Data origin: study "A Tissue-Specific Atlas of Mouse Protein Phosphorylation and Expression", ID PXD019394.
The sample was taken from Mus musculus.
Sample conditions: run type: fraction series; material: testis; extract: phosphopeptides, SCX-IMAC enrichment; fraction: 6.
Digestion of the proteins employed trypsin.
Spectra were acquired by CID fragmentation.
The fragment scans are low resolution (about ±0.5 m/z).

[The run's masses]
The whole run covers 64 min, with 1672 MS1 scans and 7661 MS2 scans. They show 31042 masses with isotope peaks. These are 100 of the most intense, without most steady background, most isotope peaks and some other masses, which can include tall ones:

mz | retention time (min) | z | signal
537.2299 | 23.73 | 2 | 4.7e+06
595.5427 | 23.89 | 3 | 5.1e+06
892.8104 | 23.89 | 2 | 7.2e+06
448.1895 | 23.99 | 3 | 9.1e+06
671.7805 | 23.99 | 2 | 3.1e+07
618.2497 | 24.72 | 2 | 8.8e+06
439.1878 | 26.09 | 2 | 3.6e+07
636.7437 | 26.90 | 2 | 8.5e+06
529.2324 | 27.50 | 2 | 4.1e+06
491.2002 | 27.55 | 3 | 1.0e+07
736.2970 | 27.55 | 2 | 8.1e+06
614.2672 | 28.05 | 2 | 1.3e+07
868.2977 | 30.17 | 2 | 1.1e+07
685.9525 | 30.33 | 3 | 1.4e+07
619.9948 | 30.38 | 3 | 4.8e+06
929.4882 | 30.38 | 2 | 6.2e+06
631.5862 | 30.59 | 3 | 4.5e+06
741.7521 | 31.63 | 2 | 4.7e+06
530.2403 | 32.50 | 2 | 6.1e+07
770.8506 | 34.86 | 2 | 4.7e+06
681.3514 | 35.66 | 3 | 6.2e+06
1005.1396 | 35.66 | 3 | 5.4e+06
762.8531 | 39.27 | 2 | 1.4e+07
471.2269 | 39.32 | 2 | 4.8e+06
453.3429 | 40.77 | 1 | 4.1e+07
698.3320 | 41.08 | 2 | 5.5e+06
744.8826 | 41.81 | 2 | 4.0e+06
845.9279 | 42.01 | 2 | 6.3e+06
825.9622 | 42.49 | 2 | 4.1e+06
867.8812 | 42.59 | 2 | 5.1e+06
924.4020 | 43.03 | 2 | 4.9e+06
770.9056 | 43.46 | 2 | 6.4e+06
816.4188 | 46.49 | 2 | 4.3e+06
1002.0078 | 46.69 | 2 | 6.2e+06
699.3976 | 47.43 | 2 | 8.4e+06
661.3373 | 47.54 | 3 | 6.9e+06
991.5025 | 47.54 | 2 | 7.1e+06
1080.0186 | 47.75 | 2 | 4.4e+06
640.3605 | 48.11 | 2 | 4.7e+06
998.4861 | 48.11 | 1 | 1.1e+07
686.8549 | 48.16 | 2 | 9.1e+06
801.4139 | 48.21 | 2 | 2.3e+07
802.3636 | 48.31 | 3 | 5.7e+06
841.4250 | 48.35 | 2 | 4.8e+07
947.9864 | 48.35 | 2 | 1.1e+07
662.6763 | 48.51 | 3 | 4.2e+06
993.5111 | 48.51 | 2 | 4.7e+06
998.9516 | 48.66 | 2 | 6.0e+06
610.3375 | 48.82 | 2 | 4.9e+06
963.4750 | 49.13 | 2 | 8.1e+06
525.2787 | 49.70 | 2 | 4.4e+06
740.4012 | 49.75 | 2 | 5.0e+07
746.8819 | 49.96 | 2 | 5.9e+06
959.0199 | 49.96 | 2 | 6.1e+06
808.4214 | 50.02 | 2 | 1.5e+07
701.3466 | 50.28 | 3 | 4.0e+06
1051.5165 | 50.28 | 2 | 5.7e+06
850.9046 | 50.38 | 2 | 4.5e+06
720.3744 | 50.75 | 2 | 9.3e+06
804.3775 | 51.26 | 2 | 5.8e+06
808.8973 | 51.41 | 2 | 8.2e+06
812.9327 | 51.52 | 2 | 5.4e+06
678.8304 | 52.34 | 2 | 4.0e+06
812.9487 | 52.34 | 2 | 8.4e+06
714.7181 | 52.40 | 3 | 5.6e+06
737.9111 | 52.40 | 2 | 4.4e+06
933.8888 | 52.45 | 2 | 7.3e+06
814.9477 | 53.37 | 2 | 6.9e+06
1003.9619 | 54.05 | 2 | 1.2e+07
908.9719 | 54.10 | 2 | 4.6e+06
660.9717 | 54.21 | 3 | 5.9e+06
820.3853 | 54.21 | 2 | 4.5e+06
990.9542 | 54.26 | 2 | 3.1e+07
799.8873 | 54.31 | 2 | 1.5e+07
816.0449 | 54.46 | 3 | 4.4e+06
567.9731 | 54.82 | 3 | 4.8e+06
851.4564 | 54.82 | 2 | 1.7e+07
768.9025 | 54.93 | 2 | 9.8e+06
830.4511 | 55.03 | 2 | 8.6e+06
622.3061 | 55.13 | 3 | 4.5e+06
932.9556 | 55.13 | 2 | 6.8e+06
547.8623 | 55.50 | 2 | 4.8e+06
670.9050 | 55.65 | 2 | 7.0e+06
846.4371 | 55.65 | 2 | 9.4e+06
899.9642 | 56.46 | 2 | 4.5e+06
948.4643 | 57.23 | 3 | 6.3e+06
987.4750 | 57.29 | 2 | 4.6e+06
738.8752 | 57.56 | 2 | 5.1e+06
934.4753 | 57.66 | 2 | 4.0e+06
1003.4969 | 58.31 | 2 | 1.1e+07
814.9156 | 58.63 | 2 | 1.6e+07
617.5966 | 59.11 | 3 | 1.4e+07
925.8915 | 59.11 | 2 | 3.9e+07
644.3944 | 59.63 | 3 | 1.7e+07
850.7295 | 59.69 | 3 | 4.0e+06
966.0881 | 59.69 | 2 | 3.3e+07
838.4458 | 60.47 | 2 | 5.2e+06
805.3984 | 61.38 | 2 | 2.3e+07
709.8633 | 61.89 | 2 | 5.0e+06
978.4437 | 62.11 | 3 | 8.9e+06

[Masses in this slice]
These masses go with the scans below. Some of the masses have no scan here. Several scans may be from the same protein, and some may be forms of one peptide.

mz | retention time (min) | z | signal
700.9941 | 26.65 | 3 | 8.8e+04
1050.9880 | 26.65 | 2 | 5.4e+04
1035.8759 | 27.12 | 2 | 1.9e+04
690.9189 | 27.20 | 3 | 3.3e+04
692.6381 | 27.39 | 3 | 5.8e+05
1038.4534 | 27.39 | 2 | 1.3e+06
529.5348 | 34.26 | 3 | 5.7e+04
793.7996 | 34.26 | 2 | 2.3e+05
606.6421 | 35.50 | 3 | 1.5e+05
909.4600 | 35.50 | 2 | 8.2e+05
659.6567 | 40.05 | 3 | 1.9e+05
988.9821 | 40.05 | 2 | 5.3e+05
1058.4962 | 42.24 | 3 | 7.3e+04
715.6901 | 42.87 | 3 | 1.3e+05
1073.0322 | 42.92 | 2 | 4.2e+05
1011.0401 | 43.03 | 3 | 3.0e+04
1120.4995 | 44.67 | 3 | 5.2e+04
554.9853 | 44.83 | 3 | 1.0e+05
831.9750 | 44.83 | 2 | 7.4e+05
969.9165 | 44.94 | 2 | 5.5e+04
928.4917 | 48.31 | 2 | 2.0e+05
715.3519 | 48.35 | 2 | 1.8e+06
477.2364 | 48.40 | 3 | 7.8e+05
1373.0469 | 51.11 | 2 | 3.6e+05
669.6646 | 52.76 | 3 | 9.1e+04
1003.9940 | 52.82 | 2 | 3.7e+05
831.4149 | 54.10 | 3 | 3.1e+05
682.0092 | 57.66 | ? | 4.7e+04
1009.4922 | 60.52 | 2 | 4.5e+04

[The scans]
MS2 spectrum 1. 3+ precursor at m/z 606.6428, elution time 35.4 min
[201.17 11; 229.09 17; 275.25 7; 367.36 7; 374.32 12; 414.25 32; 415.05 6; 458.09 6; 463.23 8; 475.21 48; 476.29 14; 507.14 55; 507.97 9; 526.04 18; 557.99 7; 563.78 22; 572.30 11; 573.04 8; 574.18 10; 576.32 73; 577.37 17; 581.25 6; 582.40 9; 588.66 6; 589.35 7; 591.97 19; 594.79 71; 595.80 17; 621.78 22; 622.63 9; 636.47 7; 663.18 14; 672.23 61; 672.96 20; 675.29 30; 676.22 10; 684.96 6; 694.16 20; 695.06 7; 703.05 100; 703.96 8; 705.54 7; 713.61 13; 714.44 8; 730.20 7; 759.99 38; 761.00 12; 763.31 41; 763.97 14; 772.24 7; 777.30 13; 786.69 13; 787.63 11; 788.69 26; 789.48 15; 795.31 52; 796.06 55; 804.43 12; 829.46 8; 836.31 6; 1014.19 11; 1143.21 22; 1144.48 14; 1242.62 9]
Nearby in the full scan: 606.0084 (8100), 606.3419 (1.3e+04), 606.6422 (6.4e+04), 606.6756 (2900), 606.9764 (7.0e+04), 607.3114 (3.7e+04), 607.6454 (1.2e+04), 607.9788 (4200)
Ions assigned: 275.25 = y2 +QK, 374.32 = y3 +V, 475.21 = y4 +T, 576.32 = y5 +T, 675.29 = y6 +V, 804.43 = y7 +E, 703.05 = y13²⁺, 795.31 = y15²⁺ +GQ, 229.09 = b2 +DI, 414.25 = b4 +GQ, 572.30 = b11²⁺, 1242.62 = b12 +V, 621.78 = b12²⁺, 672.23 = b13²⁺ +T, 772.24 = b15²⁺ +TV, 836.31 = b16²⁺ +Q, 594.79 = y11-H2O²⁺, 463.23 = b9-H2O²⁺, 763.31 = b15-H2O²⁺, 201.17 = a2, 415.05 = b4 M+1, 476.29 = y4 M+1, 577.37 = y5 M+1, 676.22 = y6 M+1
What it could be:
* DIGQPTTTEAEVTTVQK [99%]

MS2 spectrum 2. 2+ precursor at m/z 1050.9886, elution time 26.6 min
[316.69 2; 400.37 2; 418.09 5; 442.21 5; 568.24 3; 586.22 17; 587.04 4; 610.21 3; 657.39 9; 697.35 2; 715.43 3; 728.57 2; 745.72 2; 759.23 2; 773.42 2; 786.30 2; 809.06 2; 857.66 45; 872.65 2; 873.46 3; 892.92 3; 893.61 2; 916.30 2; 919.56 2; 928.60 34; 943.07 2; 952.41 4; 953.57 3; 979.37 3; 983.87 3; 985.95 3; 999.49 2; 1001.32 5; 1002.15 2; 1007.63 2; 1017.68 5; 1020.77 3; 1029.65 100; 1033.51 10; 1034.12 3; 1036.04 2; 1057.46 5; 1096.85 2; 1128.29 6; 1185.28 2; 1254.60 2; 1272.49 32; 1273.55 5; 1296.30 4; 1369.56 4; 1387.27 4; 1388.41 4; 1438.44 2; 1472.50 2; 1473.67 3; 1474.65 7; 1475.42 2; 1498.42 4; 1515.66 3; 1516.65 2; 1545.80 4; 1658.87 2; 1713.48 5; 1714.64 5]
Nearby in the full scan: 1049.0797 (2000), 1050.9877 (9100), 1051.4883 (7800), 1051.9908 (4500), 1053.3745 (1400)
Ions assigned: 418.09 = y4, 586.22 = y6 +PA, 715.43 = y7 +E, 786.30 = y8 +A, 873.46 = y9 +S, 1057.46 = y11 +PS, 1272.49 = y13 +SK, 1474.65 = y15 +SD, 1545.80 = y16 +A, 857.66 = y18²⁺ +PA, 892.92 = y19²⁺ +A, 928.60 = y20²⁺ +A, 985.95 = y21²⁺ +D, 916.30 = b10, 1515.66 = b16, 568.24 = y6-H2O, 1254.60 = y13-H2O, 1498.42 = b16-NH3, 587.04 = y6 M+1, 1273.55 = y13 M+1, 1516.65 = b16 M+1
What it could be:
* (carb)-SDAAPAASDSKPSSAEPAPSSK [85%]
* anything else [15%]

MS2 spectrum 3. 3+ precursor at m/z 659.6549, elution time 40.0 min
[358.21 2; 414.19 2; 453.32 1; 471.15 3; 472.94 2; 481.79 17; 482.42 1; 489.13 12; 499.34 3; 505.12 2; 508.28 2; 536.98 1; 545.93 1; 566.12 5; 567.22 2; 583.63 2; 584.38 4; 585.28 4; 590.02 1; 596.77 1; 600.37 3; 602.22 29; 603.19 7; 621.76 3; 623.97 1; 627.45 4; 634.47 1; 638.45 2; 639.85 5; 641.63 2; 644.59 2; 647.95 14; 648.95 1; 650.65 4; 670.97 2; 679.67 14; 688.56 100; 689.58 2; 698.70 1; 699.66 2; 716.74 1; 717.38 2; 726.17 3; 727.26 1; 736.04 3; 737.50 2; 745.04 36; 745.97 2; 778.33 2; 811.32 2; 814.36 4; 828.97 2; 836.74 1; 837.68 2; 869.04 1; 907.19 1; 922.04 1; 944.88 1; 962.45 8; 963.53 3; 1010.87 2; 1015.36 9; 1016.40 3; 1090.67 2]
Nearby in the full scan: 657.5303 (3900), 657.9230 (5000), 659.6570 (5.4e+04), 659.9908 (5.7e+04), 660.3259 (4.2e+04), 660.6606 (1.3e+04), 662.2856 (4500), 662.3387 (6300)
Ions assigned: 778.33 = y7, 962.45 = y9 +PS, 481.79 = y9²⁺, 639.85 = y12²⁺ +STQ, 688.56 = y13²⁺ +P, 745.04 = y14²⁺ +L, 489.13 = b5, 602.22 = b6 +L, 1015.36 = b10, 600.37 = b12²⁺ +PS, 414.19 = y4-H2O, 471.15 = b5-H2O, 679.67 = y13-H2O²⁺ or y13-NH3²⁺, 603.19 = b6 M+1, 963.53 = y9 M+1, 1016.40 = b10 M+1
What it could be:
* SSEGQLPSTQPSQAFDVAK [99%]

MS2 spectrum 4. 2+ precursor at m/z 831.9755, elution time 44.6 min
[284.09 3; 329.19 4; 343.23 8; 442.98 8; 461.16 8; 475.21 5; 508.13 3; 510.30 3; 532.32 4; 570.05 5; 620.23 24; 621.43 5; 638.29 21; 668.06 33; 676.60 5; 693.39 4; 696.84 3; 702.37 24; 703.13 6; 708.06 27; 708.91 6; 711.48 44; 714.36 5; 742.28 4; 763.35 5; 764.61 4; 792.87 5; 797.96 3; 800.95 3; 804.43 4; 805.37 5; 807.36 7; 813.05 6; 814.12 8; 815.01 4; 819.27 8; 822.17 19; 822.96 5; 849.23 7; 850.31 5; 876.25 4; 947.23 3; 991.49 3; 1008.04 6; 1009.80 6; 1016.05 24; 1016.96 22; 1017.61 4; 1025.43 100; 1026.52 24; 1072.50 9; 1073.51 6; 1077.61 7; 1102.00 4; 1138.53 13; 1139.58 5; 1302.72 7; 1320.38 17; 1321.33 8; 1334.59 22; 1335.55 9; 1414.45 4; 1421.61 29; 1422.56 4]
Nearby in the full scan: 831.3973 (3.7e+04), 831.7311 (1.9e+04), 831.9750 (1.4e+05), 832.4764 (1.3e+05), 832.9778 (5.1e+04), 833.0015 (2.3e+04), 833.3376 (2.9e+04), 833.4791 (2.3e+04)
Ions assigned: 343.23 = y3 +PVK, 714.36 = y7, 1025.43 = y10 +PVD, 1138.53 = y11 +L, 1334.59 = y13 +PV, 668.06 = y13²⁺, 1421.61 = y14 +S, 711.48 = y14²⁺, 329.19 = b3 +LQS, 638.29 = b6 +PVL, 1320.38 = b13, 702.37 = y14-H2O²⁺, 508.13 = b5-NH3, 620.23 = b6-H2O, 1302.72 = b13-H2O, 1026.52 = y10 M+1, 1139.58 = y11 M+1, 1321.33 = b13 M+1, 1335.55 = y13 M+1, 1422.56 = y14 M+1
What it could be:
* LQSPVLPVDSANVPVK [90%]

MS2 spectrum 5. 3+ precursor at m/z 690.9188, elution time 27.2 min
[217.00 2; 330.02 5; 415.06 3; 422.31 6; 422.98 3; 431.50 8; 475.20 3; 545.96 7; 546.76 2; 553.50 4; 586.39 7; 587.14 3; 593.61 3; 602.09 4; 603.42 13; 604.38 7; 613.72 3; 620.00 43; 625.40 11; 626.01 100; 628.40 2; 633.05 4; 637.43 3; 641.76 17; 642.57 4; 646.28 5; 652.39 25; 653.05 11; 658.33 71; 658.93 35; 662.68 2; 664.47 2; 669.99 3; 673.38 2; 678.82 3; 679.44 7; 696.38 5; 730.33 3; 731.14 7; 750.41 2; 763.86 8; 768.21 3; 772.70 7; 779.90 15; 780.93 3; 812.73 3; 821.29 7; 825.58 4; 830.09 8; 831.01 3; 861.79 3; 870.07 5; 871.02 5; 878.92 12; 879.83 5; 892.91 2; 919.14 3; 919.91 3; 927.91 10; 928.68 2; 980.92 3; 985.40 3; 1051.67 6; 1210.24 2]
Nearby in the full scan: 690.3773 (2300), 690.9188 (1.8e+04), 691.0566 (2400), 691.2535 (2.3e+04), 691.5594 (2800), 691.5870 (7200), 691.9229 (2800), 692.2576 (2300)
Ions assigned: 475.20 = y5, 431.50 = y8²⁺ +EKE, 545.96 = y10²⁺ +ND, 603.42 = y11²⁺ +D, 696.38 = y13²⁺ +GE, 779.90 = y14²⁺ +S(ph), 927.91 = y16²⁺ +DT(ph), 985.40 = y17²⁺ +D, 217.00 = b2 +TD, 1210.24 = b10, 821.29 = y15-H3PO4²⁺, 878.92 = y16-H3PO4²⁺, 415.06 = b4-H3PO4, 768.21 = b7-H3PO4, 658.33 = precursor-H3PO4³⁺
What it could be:
* TDDT(ph)S(ph)GEDNDEKEAVASK [98%]

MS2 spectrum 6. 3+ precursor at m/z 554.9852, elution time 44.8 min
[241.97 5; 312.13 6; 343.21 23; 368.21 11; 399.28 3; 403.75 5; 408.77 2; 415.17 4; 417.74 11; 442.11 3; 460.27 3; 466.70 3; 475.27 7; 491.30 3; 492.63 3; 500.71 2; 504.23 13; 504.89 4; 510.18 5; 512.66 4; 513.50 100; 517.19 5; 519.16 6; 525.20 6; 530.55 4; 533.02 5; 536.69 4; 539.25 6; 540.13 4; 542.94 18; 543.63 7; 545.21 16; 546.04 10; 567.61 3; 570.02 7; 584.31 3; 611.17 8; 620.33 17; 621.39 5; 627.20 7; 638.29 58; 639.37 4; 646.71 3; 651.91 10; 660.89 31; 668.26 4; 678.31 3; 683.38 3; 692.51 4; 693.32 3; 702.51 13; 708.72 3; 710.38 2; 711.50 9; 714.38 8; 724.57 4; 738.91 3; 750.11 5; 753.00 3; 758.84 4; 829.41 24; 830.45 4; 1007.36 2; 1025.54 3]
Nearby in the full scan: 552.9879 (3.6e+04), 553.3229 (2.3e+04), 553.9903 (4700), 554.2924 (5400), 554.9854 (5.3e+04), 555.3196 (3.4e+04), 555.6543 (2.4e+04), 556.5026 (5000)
The same neutral mass as scan 4, at another charge and at about the same time. Shared peaks include scan 4's b6, y3, y7, y10 and y14²⁺.
Ions assigned: 343.21 = y3 +PVK, 714.38 = y7, 829.41 = y8 +D, 415.17 = y8²⁺, 1025.54 = y10 +PV, 513.50 = y10²⁺, 711.50 = y14²⁺, 525.20 = b5, 638.29 = b6 +L, 368.21 = b7²⁺ +P, 417.74 = b8²⁺ +V, 611.17 = b12²⁺, 660.89 = b13²⁺ +V, 758.84 = b15²⁺ +PV, 539.25 = y5-NH3, 504.23 = y10-H2O²⁺, 702.51 = y14-H2O²⁺, 312.13 = b3-NH3, 620.33 = b6-H2O, 545.21 = b11-H2O²⁺, 651.91 = b13-H2O²⁺, 639.37 = b6 M+1, 830.45 = y8 M+1
What it could be:
* LQSPVLPVDSANVPVK [99%]

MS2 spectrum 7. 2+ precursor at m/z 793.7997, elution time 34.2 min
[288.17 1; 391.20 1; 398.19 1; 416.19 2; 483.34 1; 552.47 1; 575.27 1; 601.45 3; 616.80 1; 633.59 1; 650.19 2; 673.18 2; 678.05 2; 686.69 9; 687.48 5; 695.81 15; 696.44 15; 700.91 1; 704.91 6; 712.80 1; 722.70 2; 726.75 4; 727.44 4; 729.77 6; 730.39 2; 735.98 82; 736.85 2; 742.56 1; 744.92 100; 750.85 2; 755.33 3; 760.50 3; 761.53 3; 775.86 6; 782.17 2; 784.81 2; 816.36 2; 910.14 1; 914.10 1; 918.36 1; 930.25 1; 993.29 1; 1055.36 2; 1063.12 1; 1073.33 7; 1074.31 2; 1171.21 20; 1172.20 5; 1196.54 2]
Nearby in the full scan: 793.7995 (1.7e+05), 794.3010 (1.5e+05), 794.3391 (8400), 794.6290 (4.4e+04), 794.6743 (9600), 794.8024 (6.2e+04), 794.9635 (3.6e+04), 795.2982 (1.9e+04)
Ions assigned: 673.18 = y5, 1171.21 = y9, 575.27 = y5-H3PO4, 1073.33 = y9-H3PO4, 601.45 = y10-H3PO4²⁺, 816.36 = b7-H3PO4, 744.92 = precursor-H3PO4²⁺, 784.81 = precursor-H2O²⁺, 1172.20 = y9 M+1
What it could be:
* WTKPS(ph)SFS(ph)DSER [50%]
* WTKPSS(ph)FS(ph)DSER [40%]
The doubt is over which residue is modified.

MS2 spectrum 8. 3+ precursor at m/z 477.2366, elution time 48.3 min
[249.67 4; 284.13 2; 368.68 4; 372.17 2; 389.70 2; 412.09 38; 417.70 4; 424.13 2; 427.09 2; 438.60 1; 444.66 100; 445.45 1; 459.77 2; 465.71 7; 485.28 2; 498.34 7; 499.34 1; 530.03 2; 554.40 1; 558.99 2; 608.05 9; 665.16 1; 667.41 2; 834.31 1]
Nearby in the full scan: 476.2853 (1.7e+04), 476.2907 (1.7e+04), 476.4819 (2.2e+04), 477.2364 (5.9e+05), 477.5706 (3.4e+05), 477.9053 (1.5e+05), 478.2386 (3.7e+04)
Ions assigned: 498.34 = y4, 249.67 = y4²⁺, 389.70 = y6²⁺ +IS(ph), 608.05 = y9²⁺ +RLS(ph), 424.13 = y7-H3PO4²⁺, 558.99 = y9-H3PO4²⁺, 554.40 = b5-H3PO4, 667.41 = b6-H3PO4, 834.31 = b7-H3PO4, 417.70 = b7-H3PO4²⁺, 444.66 = precursor-H3PO4³⁺, 499.34 = y4 M+1
What it could be:
* SQRLS(ph)IS(ph)PLIR [99%]

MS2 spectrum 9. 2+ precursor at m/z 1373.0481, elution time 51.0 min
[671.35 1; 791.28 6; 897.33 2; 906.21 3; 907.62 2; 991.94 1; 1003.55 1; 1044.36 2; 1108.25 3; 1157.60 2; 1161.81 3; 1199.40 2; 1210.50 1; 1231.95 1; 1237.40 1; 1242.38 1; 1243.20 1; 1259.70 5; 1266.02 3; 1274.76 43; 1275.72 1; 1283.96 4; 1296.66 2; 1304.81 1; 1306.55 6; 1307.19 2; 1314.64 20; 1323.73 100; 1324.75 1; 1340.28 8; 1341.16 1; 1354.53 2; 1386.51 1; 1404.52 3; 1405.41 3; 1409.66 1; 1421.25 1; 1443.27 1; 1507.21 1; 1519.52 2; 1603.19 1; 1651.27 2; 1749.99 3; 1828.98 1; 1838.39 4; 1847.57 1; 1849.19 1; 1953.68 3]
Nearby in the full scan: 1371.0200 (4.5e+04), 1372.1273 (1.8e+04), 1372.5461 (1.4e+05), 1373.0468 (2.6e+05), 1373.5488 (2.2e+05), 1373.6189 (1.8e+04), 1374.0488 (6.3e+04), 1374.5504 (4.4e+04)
Ions assigned: 791.28 = y7, 906.21 = y8 +D, 1108.25 = y10 +SD, 1404.52 = y12 +S(ph)E, 1519.52 = y13 +D, 1259.70 = y21²⁺, 1044.36 = b9, 1340.28 = b11 +T(ph)D, 1838.39 = b15, 1953.68 = b16 +D, 1306.55 = y12-H3PO4, 1242.38 = b11-H3PO4, 1323.73 = precursor-H3PO4²⁺, 1243.20 = b11-H3PO4 M+1, 1341.16 = b11 M+1, 1405.41 = y12 M+1
What it could be:
* LLWKPSGDFT(ph)DS(ph)ESDDFEEPGGR with an M+1 precursor [80%]
* LLWKPS(ph)GDFTDS(ph)ESDDFEEPGGR with an M+1 precursor [5%]
* anything else [15%]
The doubt is over which residue is modified.

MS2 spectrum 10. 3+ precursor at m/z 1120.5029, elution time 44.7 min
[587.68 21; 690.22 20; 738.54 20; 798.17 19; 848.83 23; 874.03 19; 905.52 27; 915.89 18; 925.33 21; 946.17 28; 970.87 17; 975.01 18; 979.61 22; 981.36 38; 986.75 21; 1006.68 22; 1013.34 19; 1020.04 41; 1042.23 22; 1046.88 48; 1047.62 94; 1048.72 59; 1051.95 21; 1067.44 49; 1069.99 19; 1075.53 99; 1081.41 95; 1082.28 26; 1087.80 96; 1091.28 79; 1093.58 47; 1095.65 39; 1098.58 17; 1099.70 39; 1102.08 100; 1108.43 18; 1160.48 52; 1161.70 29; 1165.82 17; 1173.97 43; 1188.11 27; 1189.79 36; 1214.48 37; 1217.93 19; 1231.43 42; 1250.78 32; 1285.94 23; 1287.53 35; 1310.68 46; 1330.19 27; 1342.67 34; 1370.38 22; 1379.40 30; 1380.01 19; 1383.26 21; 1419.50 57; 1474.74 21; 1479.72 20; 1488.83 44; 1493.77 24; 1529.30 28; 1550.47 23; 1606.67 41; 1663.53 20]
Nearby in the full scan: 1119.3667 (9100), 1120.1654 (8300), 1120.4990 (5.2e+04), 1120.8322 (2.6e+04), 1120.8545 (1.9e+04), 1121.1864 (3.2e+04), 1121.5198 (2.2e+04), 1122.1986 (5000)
Ions assigned: 946.17 = y8, 1047.62 = y9 +T, 1160.48 = y10 +I, 1419.50 = y13 +STA, 1663.53 = y15 +DE, 981.36 = y18²⁺ +LGQ, 1173.97 = y21²⁺ +EKQ, 1488.83 = y27²⁺, 1067.44 = y29³⁺ +GS(ph), 848.83 = b16²⁺, 905.52 = b17²⁺ +D, 970.87 = b18²⁺ +E, 1099.70 = b21²⁺ +STA, 1250.78 = b24²⁺ +ITS, 1493.77 = b28²⁺, 1606.67 = b30²⁺ +IL, 915.89 = y17-H2O²⁺, 1479.72 = y27-H2O²⁺, 1330.19 = b26-H3PO4²⁺, 925.33 = y17²⁺ or y25-H2O³⁺, 1231.43 = y11 or y22²⁺, 1379.40 = b26²⁺ or b13-H2O, 1550.47 = b29²⁺ or b15-NH3, 1087.80 = precursor-H3PO4³⁺, 1048.72 = y9 M+1
What it could be:
* SAGS(ph)PSSDQDEKQLGQDESTAITSEQNDILK with an M+1 precursor [60%]
* S(ph)AGSPSSDQDEKQLGQDESTAITSEQNDILK with an M+1 precursor [20%]
* SAGSPS(ph)SDQDEKQLGQDESTAITSEQNDILK with an M+1 precursor [5%]
* SAGSPSS(ph)DQDEKQLGQDESTAITSEQNDILK with an M+1 precursor [5%]
The doubt is over which residue is modified.

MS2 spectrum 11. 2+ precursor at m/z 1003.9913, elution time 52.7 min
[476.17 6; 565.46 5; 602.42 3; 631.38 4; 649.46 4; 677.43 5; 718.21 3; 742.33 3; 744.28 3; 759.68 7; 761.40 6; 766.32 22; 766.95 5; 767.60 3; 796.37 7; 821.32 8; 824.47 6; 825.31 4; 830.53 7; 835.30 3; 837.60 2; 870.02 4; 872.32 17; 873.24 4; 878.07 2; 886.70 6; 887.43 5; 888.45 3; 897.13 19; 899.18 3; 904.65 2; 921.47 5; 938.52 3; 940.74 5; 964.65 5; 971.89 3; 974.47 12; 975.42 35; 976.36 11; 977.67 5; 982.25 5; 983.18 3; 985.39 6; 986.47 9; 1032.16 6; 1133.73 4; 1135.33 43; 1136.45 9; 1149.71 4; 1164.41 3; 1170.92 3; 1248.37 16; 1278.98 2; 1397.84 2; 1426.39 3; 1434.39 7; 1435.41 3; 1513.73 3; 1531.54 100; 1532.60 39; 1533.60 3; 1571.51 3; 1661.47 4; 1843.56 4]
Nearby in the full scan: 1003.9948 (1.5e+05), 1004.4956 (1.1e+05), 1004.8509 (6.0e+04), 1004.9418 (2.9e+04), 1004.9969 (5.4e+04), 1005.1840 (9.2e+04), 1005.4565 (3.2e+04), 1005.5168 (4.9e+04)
Ions assigned: 975.42 = y8, 1135.33 = y9 +C(cam), 1248.37 = y10 +L, 1434.39 = y11 +W, 1531.54 = y12 +P, 766.32 = y12²⁺, 476.17 = b4, 872.32 = b7 +PWL, 1032.16 = b8 +C(cam), 1661.47 = b13, 821.32 = y13-H2O²⁺, 742.33 = b6-NH3, 873.24 = b7 M+1, 976.36 = y8 M+1, 1136.45 = y9 M+1, 1435.41 = y11 M+1, 1532.60 = y12 M+1
What it could be:
* YALQPWLC(cam)PEFQQQAK [99%]

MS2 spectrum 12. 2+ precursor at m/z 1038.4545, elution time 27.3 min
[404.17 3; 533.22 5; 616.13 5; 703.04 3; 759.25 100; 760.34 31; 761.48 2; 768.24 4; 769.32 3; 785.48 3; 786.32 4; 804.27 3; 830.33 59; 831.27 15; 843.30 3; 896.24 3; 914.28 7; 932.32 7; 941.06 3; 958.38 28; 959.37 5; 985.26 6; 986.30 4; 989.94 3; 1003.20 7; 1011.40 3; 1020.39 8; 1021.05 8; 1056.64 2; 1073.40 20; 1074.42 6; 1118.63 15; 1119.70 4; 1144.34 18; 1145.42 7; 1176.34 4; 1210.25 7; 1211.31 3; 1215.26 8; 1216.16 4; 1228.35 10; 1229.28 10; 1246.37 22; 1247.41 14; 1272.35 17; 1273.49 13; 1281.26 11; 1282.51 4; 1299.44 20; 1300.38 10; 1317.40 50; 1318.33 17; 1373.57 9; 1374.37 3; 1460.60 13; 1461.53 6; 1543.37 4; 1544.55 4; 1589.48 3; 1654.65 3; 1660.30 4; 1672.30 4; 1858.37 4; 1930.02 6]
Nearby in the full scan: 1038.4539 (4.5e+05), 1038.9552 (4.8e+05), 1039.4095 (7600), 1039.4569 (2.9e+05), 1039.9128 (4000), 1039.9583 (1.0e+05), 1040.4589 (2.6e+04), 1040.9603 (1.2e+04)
Ions assigned: 404.17 = y4, 533.22 = y5 +E, 759.25 = y7 +PE, 830.33 = y8 +A, 958.38 = y10 +GA, 1073.40 = y11 +D, 1144.34 = y12 +A, 1215.26 = y13 +A, 1272.35 = y14 +G, 1373.57 = y15 +T, 1460.60 = y16 +S, 1589.48 = y17 +E, 616.13 = b7, 703.04 = b8 +S, 804.27 = b9 +T, 932.32 = b11 +GA, 1118.63 = b13 +AD, 1246.37 = b15 +GA, 1317.40 = b16 +A, 1543.37 = b18 +PE, 786.32 = b9-H2O, 843.30 = b10-H2O, 914.28 = b11-H2O, 985.26 = b12-H2O, 1228.35 = b15-H2O, 1299.44 = b16-H2O, 1654.65 = b19-H2O, 760.34 = y7 M+1, 831.27 = y8 M+1, 959.37 = y10 M+1, 986.30 = b12-H2O M+1, 1074.42 = y11 M+1, 1119.70 = b13 M+1, 1145.42 = y12 M+1, 1216.16 = y13 M+1, 1247.41 = b15 M+1, 1273.49 = y14 M+1, 1300.38 = b16-H2O M+1, 1318.33 = b16 M+1, 1461.53 = y16 M+1
What it could be:
* AGEASAESTGAADGAAPEEGEAK [99%]

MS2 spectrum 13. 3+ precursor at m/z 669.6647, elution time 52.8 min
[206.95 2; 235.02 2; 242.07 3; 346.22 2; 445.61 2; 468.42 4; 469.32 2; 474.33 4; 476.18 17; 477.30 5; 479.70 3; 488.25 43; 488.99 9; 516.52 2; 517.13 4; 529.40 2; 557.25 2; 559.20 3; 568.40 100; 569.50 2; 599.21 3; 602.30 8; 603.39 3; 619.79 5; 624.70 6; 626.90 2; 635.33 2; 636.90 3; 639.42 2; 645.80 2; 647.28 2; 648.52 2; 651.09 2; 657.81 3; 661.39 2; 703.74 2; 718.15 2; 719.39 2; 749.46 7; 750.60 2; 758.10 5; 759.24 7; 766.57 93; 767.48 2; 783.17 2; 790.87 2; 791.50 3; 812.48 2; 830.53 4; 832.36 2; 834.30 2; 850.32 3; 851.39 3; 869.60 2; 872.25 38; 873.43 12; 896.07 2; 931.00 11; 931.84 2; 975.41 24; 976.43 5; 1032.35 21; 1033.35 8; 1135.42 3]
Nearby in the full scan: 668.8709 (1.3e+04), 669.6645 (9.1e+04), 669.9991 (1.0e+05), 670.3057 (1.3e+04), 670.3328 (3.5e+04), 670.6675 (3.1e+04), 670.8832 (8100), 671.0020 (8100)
Same neutral mass as scan 11, in a different charge state and at about the same time. The peaks in common include that scan's b4, b7, b8, y8, y9 and y12²⁺.
Ions assigned: 474.33 = y4, 602.30 = y5 +Q, 749.46 = y6 +F, 975.41 = y8 +PE, 488.25 = y8²⁺, 1135.42 = y9 +C(cam), 568.40 = y9²⁺, 624.70 = y10²⁺ +L, 766.57 = y12²⁺ +PW, 830.53 = y13²⁺ +Q, 235.02 = b2 +YA, 476.18 = b4 +LQ, 759.24 = b6 +PW, 872.25 = b7 +L, 1032.35 = b8 +C(cam), 931.00 = b15²⁺, 477.30 = b4 M+1, 603.39 = y5 M+1, 750.60 = y6 M+1, 873.43 = b7 M+1, 976.43 = y8 M+1, 1033.35 = b8 M+1
What it could be:
* YALQPWLC(cam)PEFQQQAK [99%]

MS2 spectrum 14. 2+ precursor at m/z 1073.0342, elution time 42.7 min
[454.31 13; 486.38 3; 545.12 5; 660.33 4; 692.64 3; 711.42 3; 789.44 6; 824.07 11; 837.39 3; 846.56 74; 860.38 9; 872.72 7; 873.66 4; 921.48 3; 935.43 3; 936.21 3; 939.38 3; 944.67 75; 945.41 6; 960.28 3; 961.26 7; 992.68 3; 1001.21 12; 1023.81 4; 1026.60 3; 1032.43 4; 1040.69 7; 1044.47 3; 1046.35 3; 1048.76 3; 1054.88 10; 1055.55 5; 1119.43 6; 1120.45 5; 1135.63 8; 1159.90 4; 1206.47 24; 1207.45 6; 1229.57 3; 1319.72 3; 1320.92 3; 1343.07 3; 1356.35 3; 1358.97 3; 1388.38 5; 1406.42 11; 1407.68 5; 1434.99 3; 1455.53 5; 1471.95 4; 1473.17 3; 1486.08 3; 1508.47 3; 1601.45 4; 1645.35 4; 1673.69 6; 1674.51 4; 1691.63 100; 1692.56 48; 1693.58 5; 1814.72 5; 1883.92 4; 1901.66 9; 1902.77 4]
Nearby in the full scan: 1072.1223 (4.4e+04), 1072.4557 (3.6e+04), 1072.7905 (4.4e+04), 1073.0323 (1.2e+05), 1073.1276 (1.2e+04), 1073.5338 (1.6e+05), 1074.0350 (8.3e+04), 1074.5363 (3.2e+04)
Ions assigned: 545.12 = y5, 860.38 = y8 +AED, 961.26 = y9 +T, 1032.43 = y10 +A, 1119.43 = y11 +S, 1206.47 = y12 +S, 1319.72 = y13 +I, 1406.42 = y14 +S, 1691.63 = y17 +PST, 846.56 = y17²⁺, 944.67 = y19²⁺ +PV, 1001.21 = y20²⁺ +L, 454.31 = b5, 939.38 = b10, 1026.60 = b11 +S, 1814.72 = b19, 1901.66 = b20 +S, 1673.69 = y17-H2O, 921.48 = b10-H2O, 1883.92 = b20-H2O, 711.42 = a8, 1120.45 = y11 M+1, 1207.45 = y12 M+1, 1320.92 = y13 M+1, 1674.51 = y17-H2O M+1, 1692.56 = y17 M+1, 1902.77 = b20 M+1
What it could be:
* SGLPVPSTSISSATAEDDVSPK [99%]

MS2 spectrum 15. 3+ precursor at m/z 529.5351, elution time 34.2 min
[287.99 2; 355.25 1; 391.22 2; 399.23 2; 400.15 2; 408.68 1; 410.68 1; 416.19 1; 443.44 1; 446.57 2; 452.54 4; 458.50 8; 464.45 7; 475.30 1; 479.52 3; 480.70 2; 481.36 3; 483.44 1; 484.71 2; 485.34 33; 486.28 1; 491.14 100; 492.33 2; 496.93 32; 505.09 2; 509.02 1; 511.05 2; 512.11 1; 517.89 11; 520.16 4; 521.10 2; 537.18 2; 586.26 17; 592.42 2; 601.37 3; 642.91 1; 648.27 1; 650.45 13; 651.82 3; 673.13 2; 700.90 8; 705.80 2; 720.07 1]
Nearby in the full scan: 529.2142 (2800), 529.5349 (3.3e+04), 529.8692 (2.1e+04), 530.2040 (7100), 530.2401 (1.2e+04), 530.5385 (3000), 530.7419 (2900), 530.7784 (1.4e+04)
Ions assigned: 673.13 = y5, 586.26 = y9²⁺, 650.45 = y10²⁺ +K, 700.90 = y11²⁺ +T, 537.18 = y9-H3PO4²⁺, 601.37 = y10-H3PO4²⁺, 651.82 = y11-H3PO4²⁺, 399.23 = b3-NH3, 485.34 = a4, 496.93 = precursor-H3PO4³⁺
What it could be:
* WTKPS(ph)SFS(ph)DSER [45%]
* WTKPSS(ph)FS(ph)DSER [45%]
The doubt is over which residue is modified.

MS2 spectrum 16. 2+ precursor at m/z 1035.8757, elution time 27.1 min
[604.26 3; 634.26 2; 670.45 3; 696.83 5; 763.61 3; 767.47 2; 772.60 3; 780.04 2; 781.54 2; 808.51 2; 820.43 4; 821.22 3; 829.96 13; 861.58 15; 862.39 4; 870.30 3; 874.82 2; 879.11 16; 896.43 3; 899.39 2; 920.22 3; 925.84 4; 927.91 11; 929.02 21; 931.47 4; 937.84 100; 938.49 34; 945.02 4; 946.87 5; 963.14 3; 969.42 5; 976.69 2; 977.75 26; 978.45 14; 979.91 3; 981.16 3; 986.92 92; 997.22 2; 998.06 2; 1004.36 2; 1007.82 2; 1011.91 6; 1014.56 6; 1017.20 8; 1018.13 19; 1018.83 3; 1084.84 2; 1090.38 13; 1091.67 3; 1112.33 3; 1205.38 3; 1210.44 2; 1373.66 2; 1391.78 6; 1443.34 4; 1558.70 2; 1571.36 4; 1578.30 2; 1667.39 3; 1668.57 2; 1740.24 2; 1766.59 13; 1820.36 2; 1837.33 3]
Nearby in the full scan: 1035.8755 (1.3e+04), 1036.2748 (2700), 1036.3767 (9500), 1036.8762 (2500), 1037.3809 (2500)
Same neutral mass as scan 5, in a different charge state and at about the same time. Shared peaks include that scan's b10, y14²⁺ and y16²⁺.
Ions assigned: 604.26 = y6, 861.58 = y8 +EK, 1090.38 = y10 +ND, 1391.78 = y13 +GED, 1558.70 = y14 +S(ph), 780.04 = y14²⁺, 927.91 = y16²⁺ +DT(ph), 981.16 = b8, 1210.44 = b10 +ND, 1667.39 = b14, 1766.59 = b15 +V, 1373.66 = y13-H2O, 879.11 = y16-H3PO4²⁺, 997.22 = b9-H3PO4, 1112.33 = b10-H3PO4, 986.92 = precursor-H3PO4²⁺, 862.39 = y8 M+1
What it could be:
* TDDT(ph)S(ph)GEDNDEKEAVASK [65%]
* T(ph)DDTS(ph)GEDNDEKEAVASK [35%]
The doubt is over which residue is modified.

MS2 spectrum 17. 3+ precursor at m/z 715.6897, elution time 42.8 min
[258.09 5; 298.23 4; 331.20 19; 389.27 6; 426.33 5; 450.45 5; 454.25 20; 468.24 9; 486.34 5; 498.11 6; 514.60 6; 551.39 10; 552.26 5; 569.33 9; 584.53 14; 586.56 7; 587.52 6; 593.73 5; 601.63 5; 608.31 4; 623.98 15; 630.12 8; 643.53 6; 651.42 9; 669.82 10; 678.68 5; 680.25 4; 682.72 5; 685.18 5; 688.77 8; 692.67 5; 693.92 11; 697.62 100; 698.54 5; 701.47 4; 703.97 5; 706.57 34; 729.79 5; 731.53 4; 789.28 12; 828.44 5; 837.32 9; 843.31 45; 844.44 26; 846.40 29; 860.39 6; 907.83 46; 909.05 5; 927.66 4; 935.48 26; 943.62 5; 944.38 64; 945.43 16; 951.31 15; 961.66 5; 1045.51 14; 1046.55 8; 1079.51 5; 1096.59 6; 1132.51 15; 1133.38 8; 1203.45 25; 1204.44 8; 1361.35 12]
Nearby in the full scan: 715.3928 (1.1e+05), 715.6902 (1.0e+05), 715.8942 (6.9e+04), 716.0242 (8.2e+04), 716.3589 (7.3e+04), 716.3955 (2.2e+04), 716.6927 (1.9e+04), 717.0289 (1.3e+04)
Same neutral mass as scan 14, in a different charge state and at about the same time. Recurring here: that scan's b5, y8, y17²⁺ and y19²⁺.
Ions assigned: 331.20 = y3 +SPK, 789.28 = y7, 860.39 = y8 +A, 703.97 = y14²⁺, 846.40 = y17²⁺ +PST, 944.38 = y19²⁺ +PV, 258.09 = b3 +SGL, 454.25 = b5 +PV, 551.39 = b6 +P, 907.83 = b19²⁺, 951.31 = b20²⁺ +S, 843.31 = y8-NH3, 651.42 = y13-H2O²⁺, 837.32 = y17-H2O²⁺, 935.48 = y19-H2O²⁺, 669.82 = b15-H2O²⁺, 844.44 = y8-NH3 M+1
What it could be:
* SGLPVPSTSISSATAEDDVSPK [90%]

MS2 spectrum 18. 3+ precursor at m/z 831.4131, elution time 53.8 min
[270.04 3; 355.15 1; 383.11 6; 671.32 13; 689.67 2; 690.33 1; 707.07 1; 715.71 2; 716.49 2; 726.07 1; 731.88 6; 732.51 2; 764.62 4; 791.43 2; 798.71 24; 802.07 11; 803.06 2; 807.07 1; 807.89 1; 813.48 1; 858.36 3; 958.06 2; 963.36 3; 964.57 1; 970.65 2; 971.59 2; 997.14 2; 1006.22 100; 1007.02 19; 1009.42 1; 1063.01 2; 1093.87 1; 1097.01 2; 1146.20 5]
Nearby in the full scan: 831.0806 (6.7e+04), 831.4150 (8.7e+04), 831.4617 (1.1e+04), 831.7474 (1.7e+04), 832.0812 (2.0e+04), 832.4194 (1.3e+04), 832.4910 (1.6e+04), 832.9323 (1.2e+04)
Ions assigned: 963.36 = y8, 802.07 = y13²⁺, 858.36 = y14²⁺ +L, 1006.22 = y17²⁺ +PPT, 671.32 = y17³⁺, 1063.01 = y18²⁺ +L, 1146.20 = y19²⁺ +S(ph), 1097.01 = y19-H3PO4²⁺, 731.88 = y19-H3PO4³⁺, 270.04 = b3-H3PO4, 383.11 = b4-H3PO4, 791.43 = b8-H3PO4, 798.71 = precursor-H3PO4³⁺
What it could be:
* SLS(ph)LPPTLPQREEPEWFSVAK with an M+1 precursor [80%]
* S(ph)LSLPPTLPQREEPEWFSVAK with an M+1 precursor [5%]
The doubt is over which residue is modified.

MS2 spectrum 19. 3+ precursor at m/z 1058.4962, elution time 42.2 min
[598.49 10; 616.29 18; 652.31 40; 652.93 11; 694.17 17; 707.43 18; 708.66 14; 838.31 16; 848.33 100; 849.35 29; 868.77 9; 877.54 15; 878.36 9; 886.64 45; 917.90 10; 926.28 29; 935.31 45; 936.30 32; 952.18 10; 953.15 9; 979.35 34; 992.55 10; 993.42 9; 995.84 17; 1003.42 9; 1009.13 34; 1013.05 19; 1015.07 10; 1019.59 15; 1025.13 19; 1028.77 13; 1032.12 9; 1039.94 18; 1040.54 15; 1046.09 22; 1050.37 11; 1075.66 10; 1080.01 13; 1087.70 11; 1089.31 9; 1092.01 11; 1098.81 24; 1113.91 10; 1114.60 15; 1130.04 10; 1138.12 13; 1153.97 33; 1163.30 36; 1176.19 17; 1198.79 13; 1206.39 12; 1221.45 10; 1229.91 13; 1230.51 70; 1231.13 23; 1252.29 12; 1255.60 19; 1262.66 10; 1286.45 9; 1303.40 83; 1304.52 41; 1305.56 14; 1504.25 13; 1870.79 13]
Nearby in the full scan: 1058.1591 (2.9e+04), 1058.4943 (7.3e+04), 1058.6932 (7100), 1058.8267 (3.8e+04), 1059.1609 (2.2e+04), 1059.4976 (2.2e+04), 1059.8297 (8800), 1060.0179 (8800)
Ions assigned: 848.33 = y8, 979.35 = y9 +M, 1050.37 = y10 +A, 1206.39 = y12 +GV, 1303.40 = y13 +P, 652.31 = y13²⁺, 1230.51 = y24²⁺, 1255.60 = b10, 1163.30 = b21²⁺, 1286.45 = y13-NH3, 707.43 = y14-H2O²⁺, 616.29 = b5-H3PO4, 886.64 = b16-H3PO4²⁺, 1003.42 = b18-H2O²⁺, 1153.97 = b21-H2O²⁺, 935.31 = b16²⁺ or b17-H3PO4²⁺, 849.35 = y8 M+1, 1304.52 = y13 M+1
What it could be:
* LQYKT(ph)PPPSYNSALTQPGVAMPTSGDSER with an M+1 precursor [40%]
* LQYKTPPPS(ph)YNSALTQPGVAMPTSGDSER with an M+1 precursor [25%]
* LQYKTPPPSYNS(ph)ALTQPGVAMPTSGDSER with an M+1 precursor [15%]
* anything else [20%]
The doubt is over which residue is modified.

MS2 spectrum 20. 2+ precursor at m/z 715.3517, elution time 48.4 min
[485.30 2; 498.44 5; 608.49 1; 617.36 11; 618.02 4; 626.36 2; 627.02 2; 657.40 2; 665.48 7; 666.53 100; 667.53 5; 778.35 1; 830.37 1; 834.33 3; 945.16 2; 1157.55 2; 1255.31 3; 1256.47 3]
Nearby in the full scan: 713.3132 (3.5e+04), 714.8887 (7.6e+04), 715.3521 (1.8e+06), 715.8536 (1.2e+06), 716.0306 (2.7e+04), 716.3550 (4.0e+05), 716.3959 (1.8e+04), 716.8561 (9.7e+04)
Ions assigned: 498.44 = y4, 665.48 = y5 +S(ph), 945.16 = y7 +S(ph)I, 485.30 = b4, 834.33 = b7-H3PO4, 1157.55 = b10-H3PO4, 666.53 = precursor-H3PO4²⁺
What it could be:
* SQRLS(ph)IS(ph)PLIR [85%]
* S(ph)QRLSIS(ph)PLIR [15%]
The doubt is over which residue is modified.

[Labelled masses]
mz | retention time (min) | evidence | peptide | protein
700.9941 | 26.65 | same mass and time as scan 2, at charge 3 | (carb)-SDAAPAASDSKPSSAEPAPSSK | Basp1
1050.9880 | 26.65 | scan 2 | (carb)-SDAAPAASDSKPSSAEPAPSSK | Basp1
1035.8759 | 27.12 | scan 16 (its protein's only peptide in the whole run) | TDDT(ph)S(ph)GEDNDEKEAVASK (site uncertain) | Ncor2 (rests on one peptide)
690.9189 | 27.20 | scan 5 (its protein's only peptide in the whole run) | TDDT(ph)S(ph)GEDNDEKEAVASK | Ncor2 (rests on one peptide)
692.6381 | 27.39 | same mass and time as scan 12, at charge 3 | AGEASAESTGAADGAAPEEGEAK | Basp1
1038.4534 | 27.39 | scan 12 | AGEASAESTGAADGAAPEEGEAK | Basp1
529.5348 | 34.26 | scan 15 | WTKPS(ph)SFS(ph)DSER (site uncertain) | Lemd2
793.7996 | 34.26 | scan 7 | WTKPS(ph)SFS(ph)DSER (site uncertain) | Lemd2
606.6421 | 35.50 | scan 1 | DIGQPTTTEAEVTTVQK | Kiaa1210
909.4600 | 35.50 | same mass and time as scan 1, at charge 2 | DIGQPTTTEAEVTTVQK | Kiaa1210
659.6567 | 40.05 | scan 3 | SSEGQLPSTQPSQAFDVAK | Kiaa1210
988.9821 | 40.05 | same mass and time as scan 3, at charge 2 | SSEGQLPSTQPSQAFDVAK | Kiaa1210
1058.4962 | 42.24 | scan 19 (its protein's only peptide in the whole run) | LQYKT(ph)PPPSYNSALTQPGVAMPTSGDSER with an M+1 precursor (site uncertain) | Uvrag (rests on one peptide)
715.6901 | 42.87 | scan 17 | SGLPVPSTSISSATAEDDVSPK | Kiaa1210
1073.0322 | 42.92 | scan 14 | SGLPVPSTSISSATAEDDVSPK | Kiaa1210
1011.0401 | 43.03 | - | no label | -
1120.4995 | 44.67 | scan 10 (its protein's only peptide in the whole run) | SAGS(ph)PSSDQDEKQLGQDESTAITSEQNDILK with an M+1 precursor (site uncertain) | Prrc2c (rests on one peptide)
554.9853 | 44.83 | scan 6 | LQSPVLPVDSANVPVK | Kiaa1210
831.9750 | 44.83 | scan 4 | LQSPVLPVDSANVPVK | Kiaa1210
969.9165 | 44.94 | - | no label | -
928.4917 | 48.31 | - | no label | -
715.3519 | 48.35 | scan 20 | SQRLS(ph)IS(ph)PLIR (site uncertain) | Kiaa1210
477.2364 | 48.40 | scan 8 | SQRLS(ph)IS(ph)PLIR | Kiaa1210
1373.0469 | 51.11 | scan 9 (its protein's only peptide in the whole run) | LLWKPSGDFT(ph)DS(ph)ESDDFEEPGGR with an M+1 precursor (site uncertain) | Gpat2 (rests on one peptide)
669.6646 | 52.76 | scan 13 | YALQPWLC(cam)PEFQQQAK | Kiaa1210
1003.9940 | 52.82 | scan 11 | YALQPWLC(cam)PEFQQQAK | Kiaa1210
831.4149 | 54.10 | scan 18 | SLS(ph)LPPTLPQREEPEWFSVAK with an M+1 precursor (site uncertain) | Kiaa1210
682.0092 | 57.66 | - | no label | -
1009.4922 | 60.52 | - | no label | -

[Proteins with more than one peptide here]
- Scans 1, 3, 4, 6, 8, 11, 13, 14, 17, 18 and 20: 7 peptides of Acrosomal protein KIAA1210 (Kiaa1210, E9Q0C6). These scans cover residues 115-125, 337-353, 474-495, 1152-1167, 1355-1389 and 1603-1623 of its 1637 residues.
- Scans 2 and 12: 2 peptides of Brain acid soluble protein 1 (Basp1, Q91XV3). These scans cover residues 124-146 and 160-181 of its 226 residues.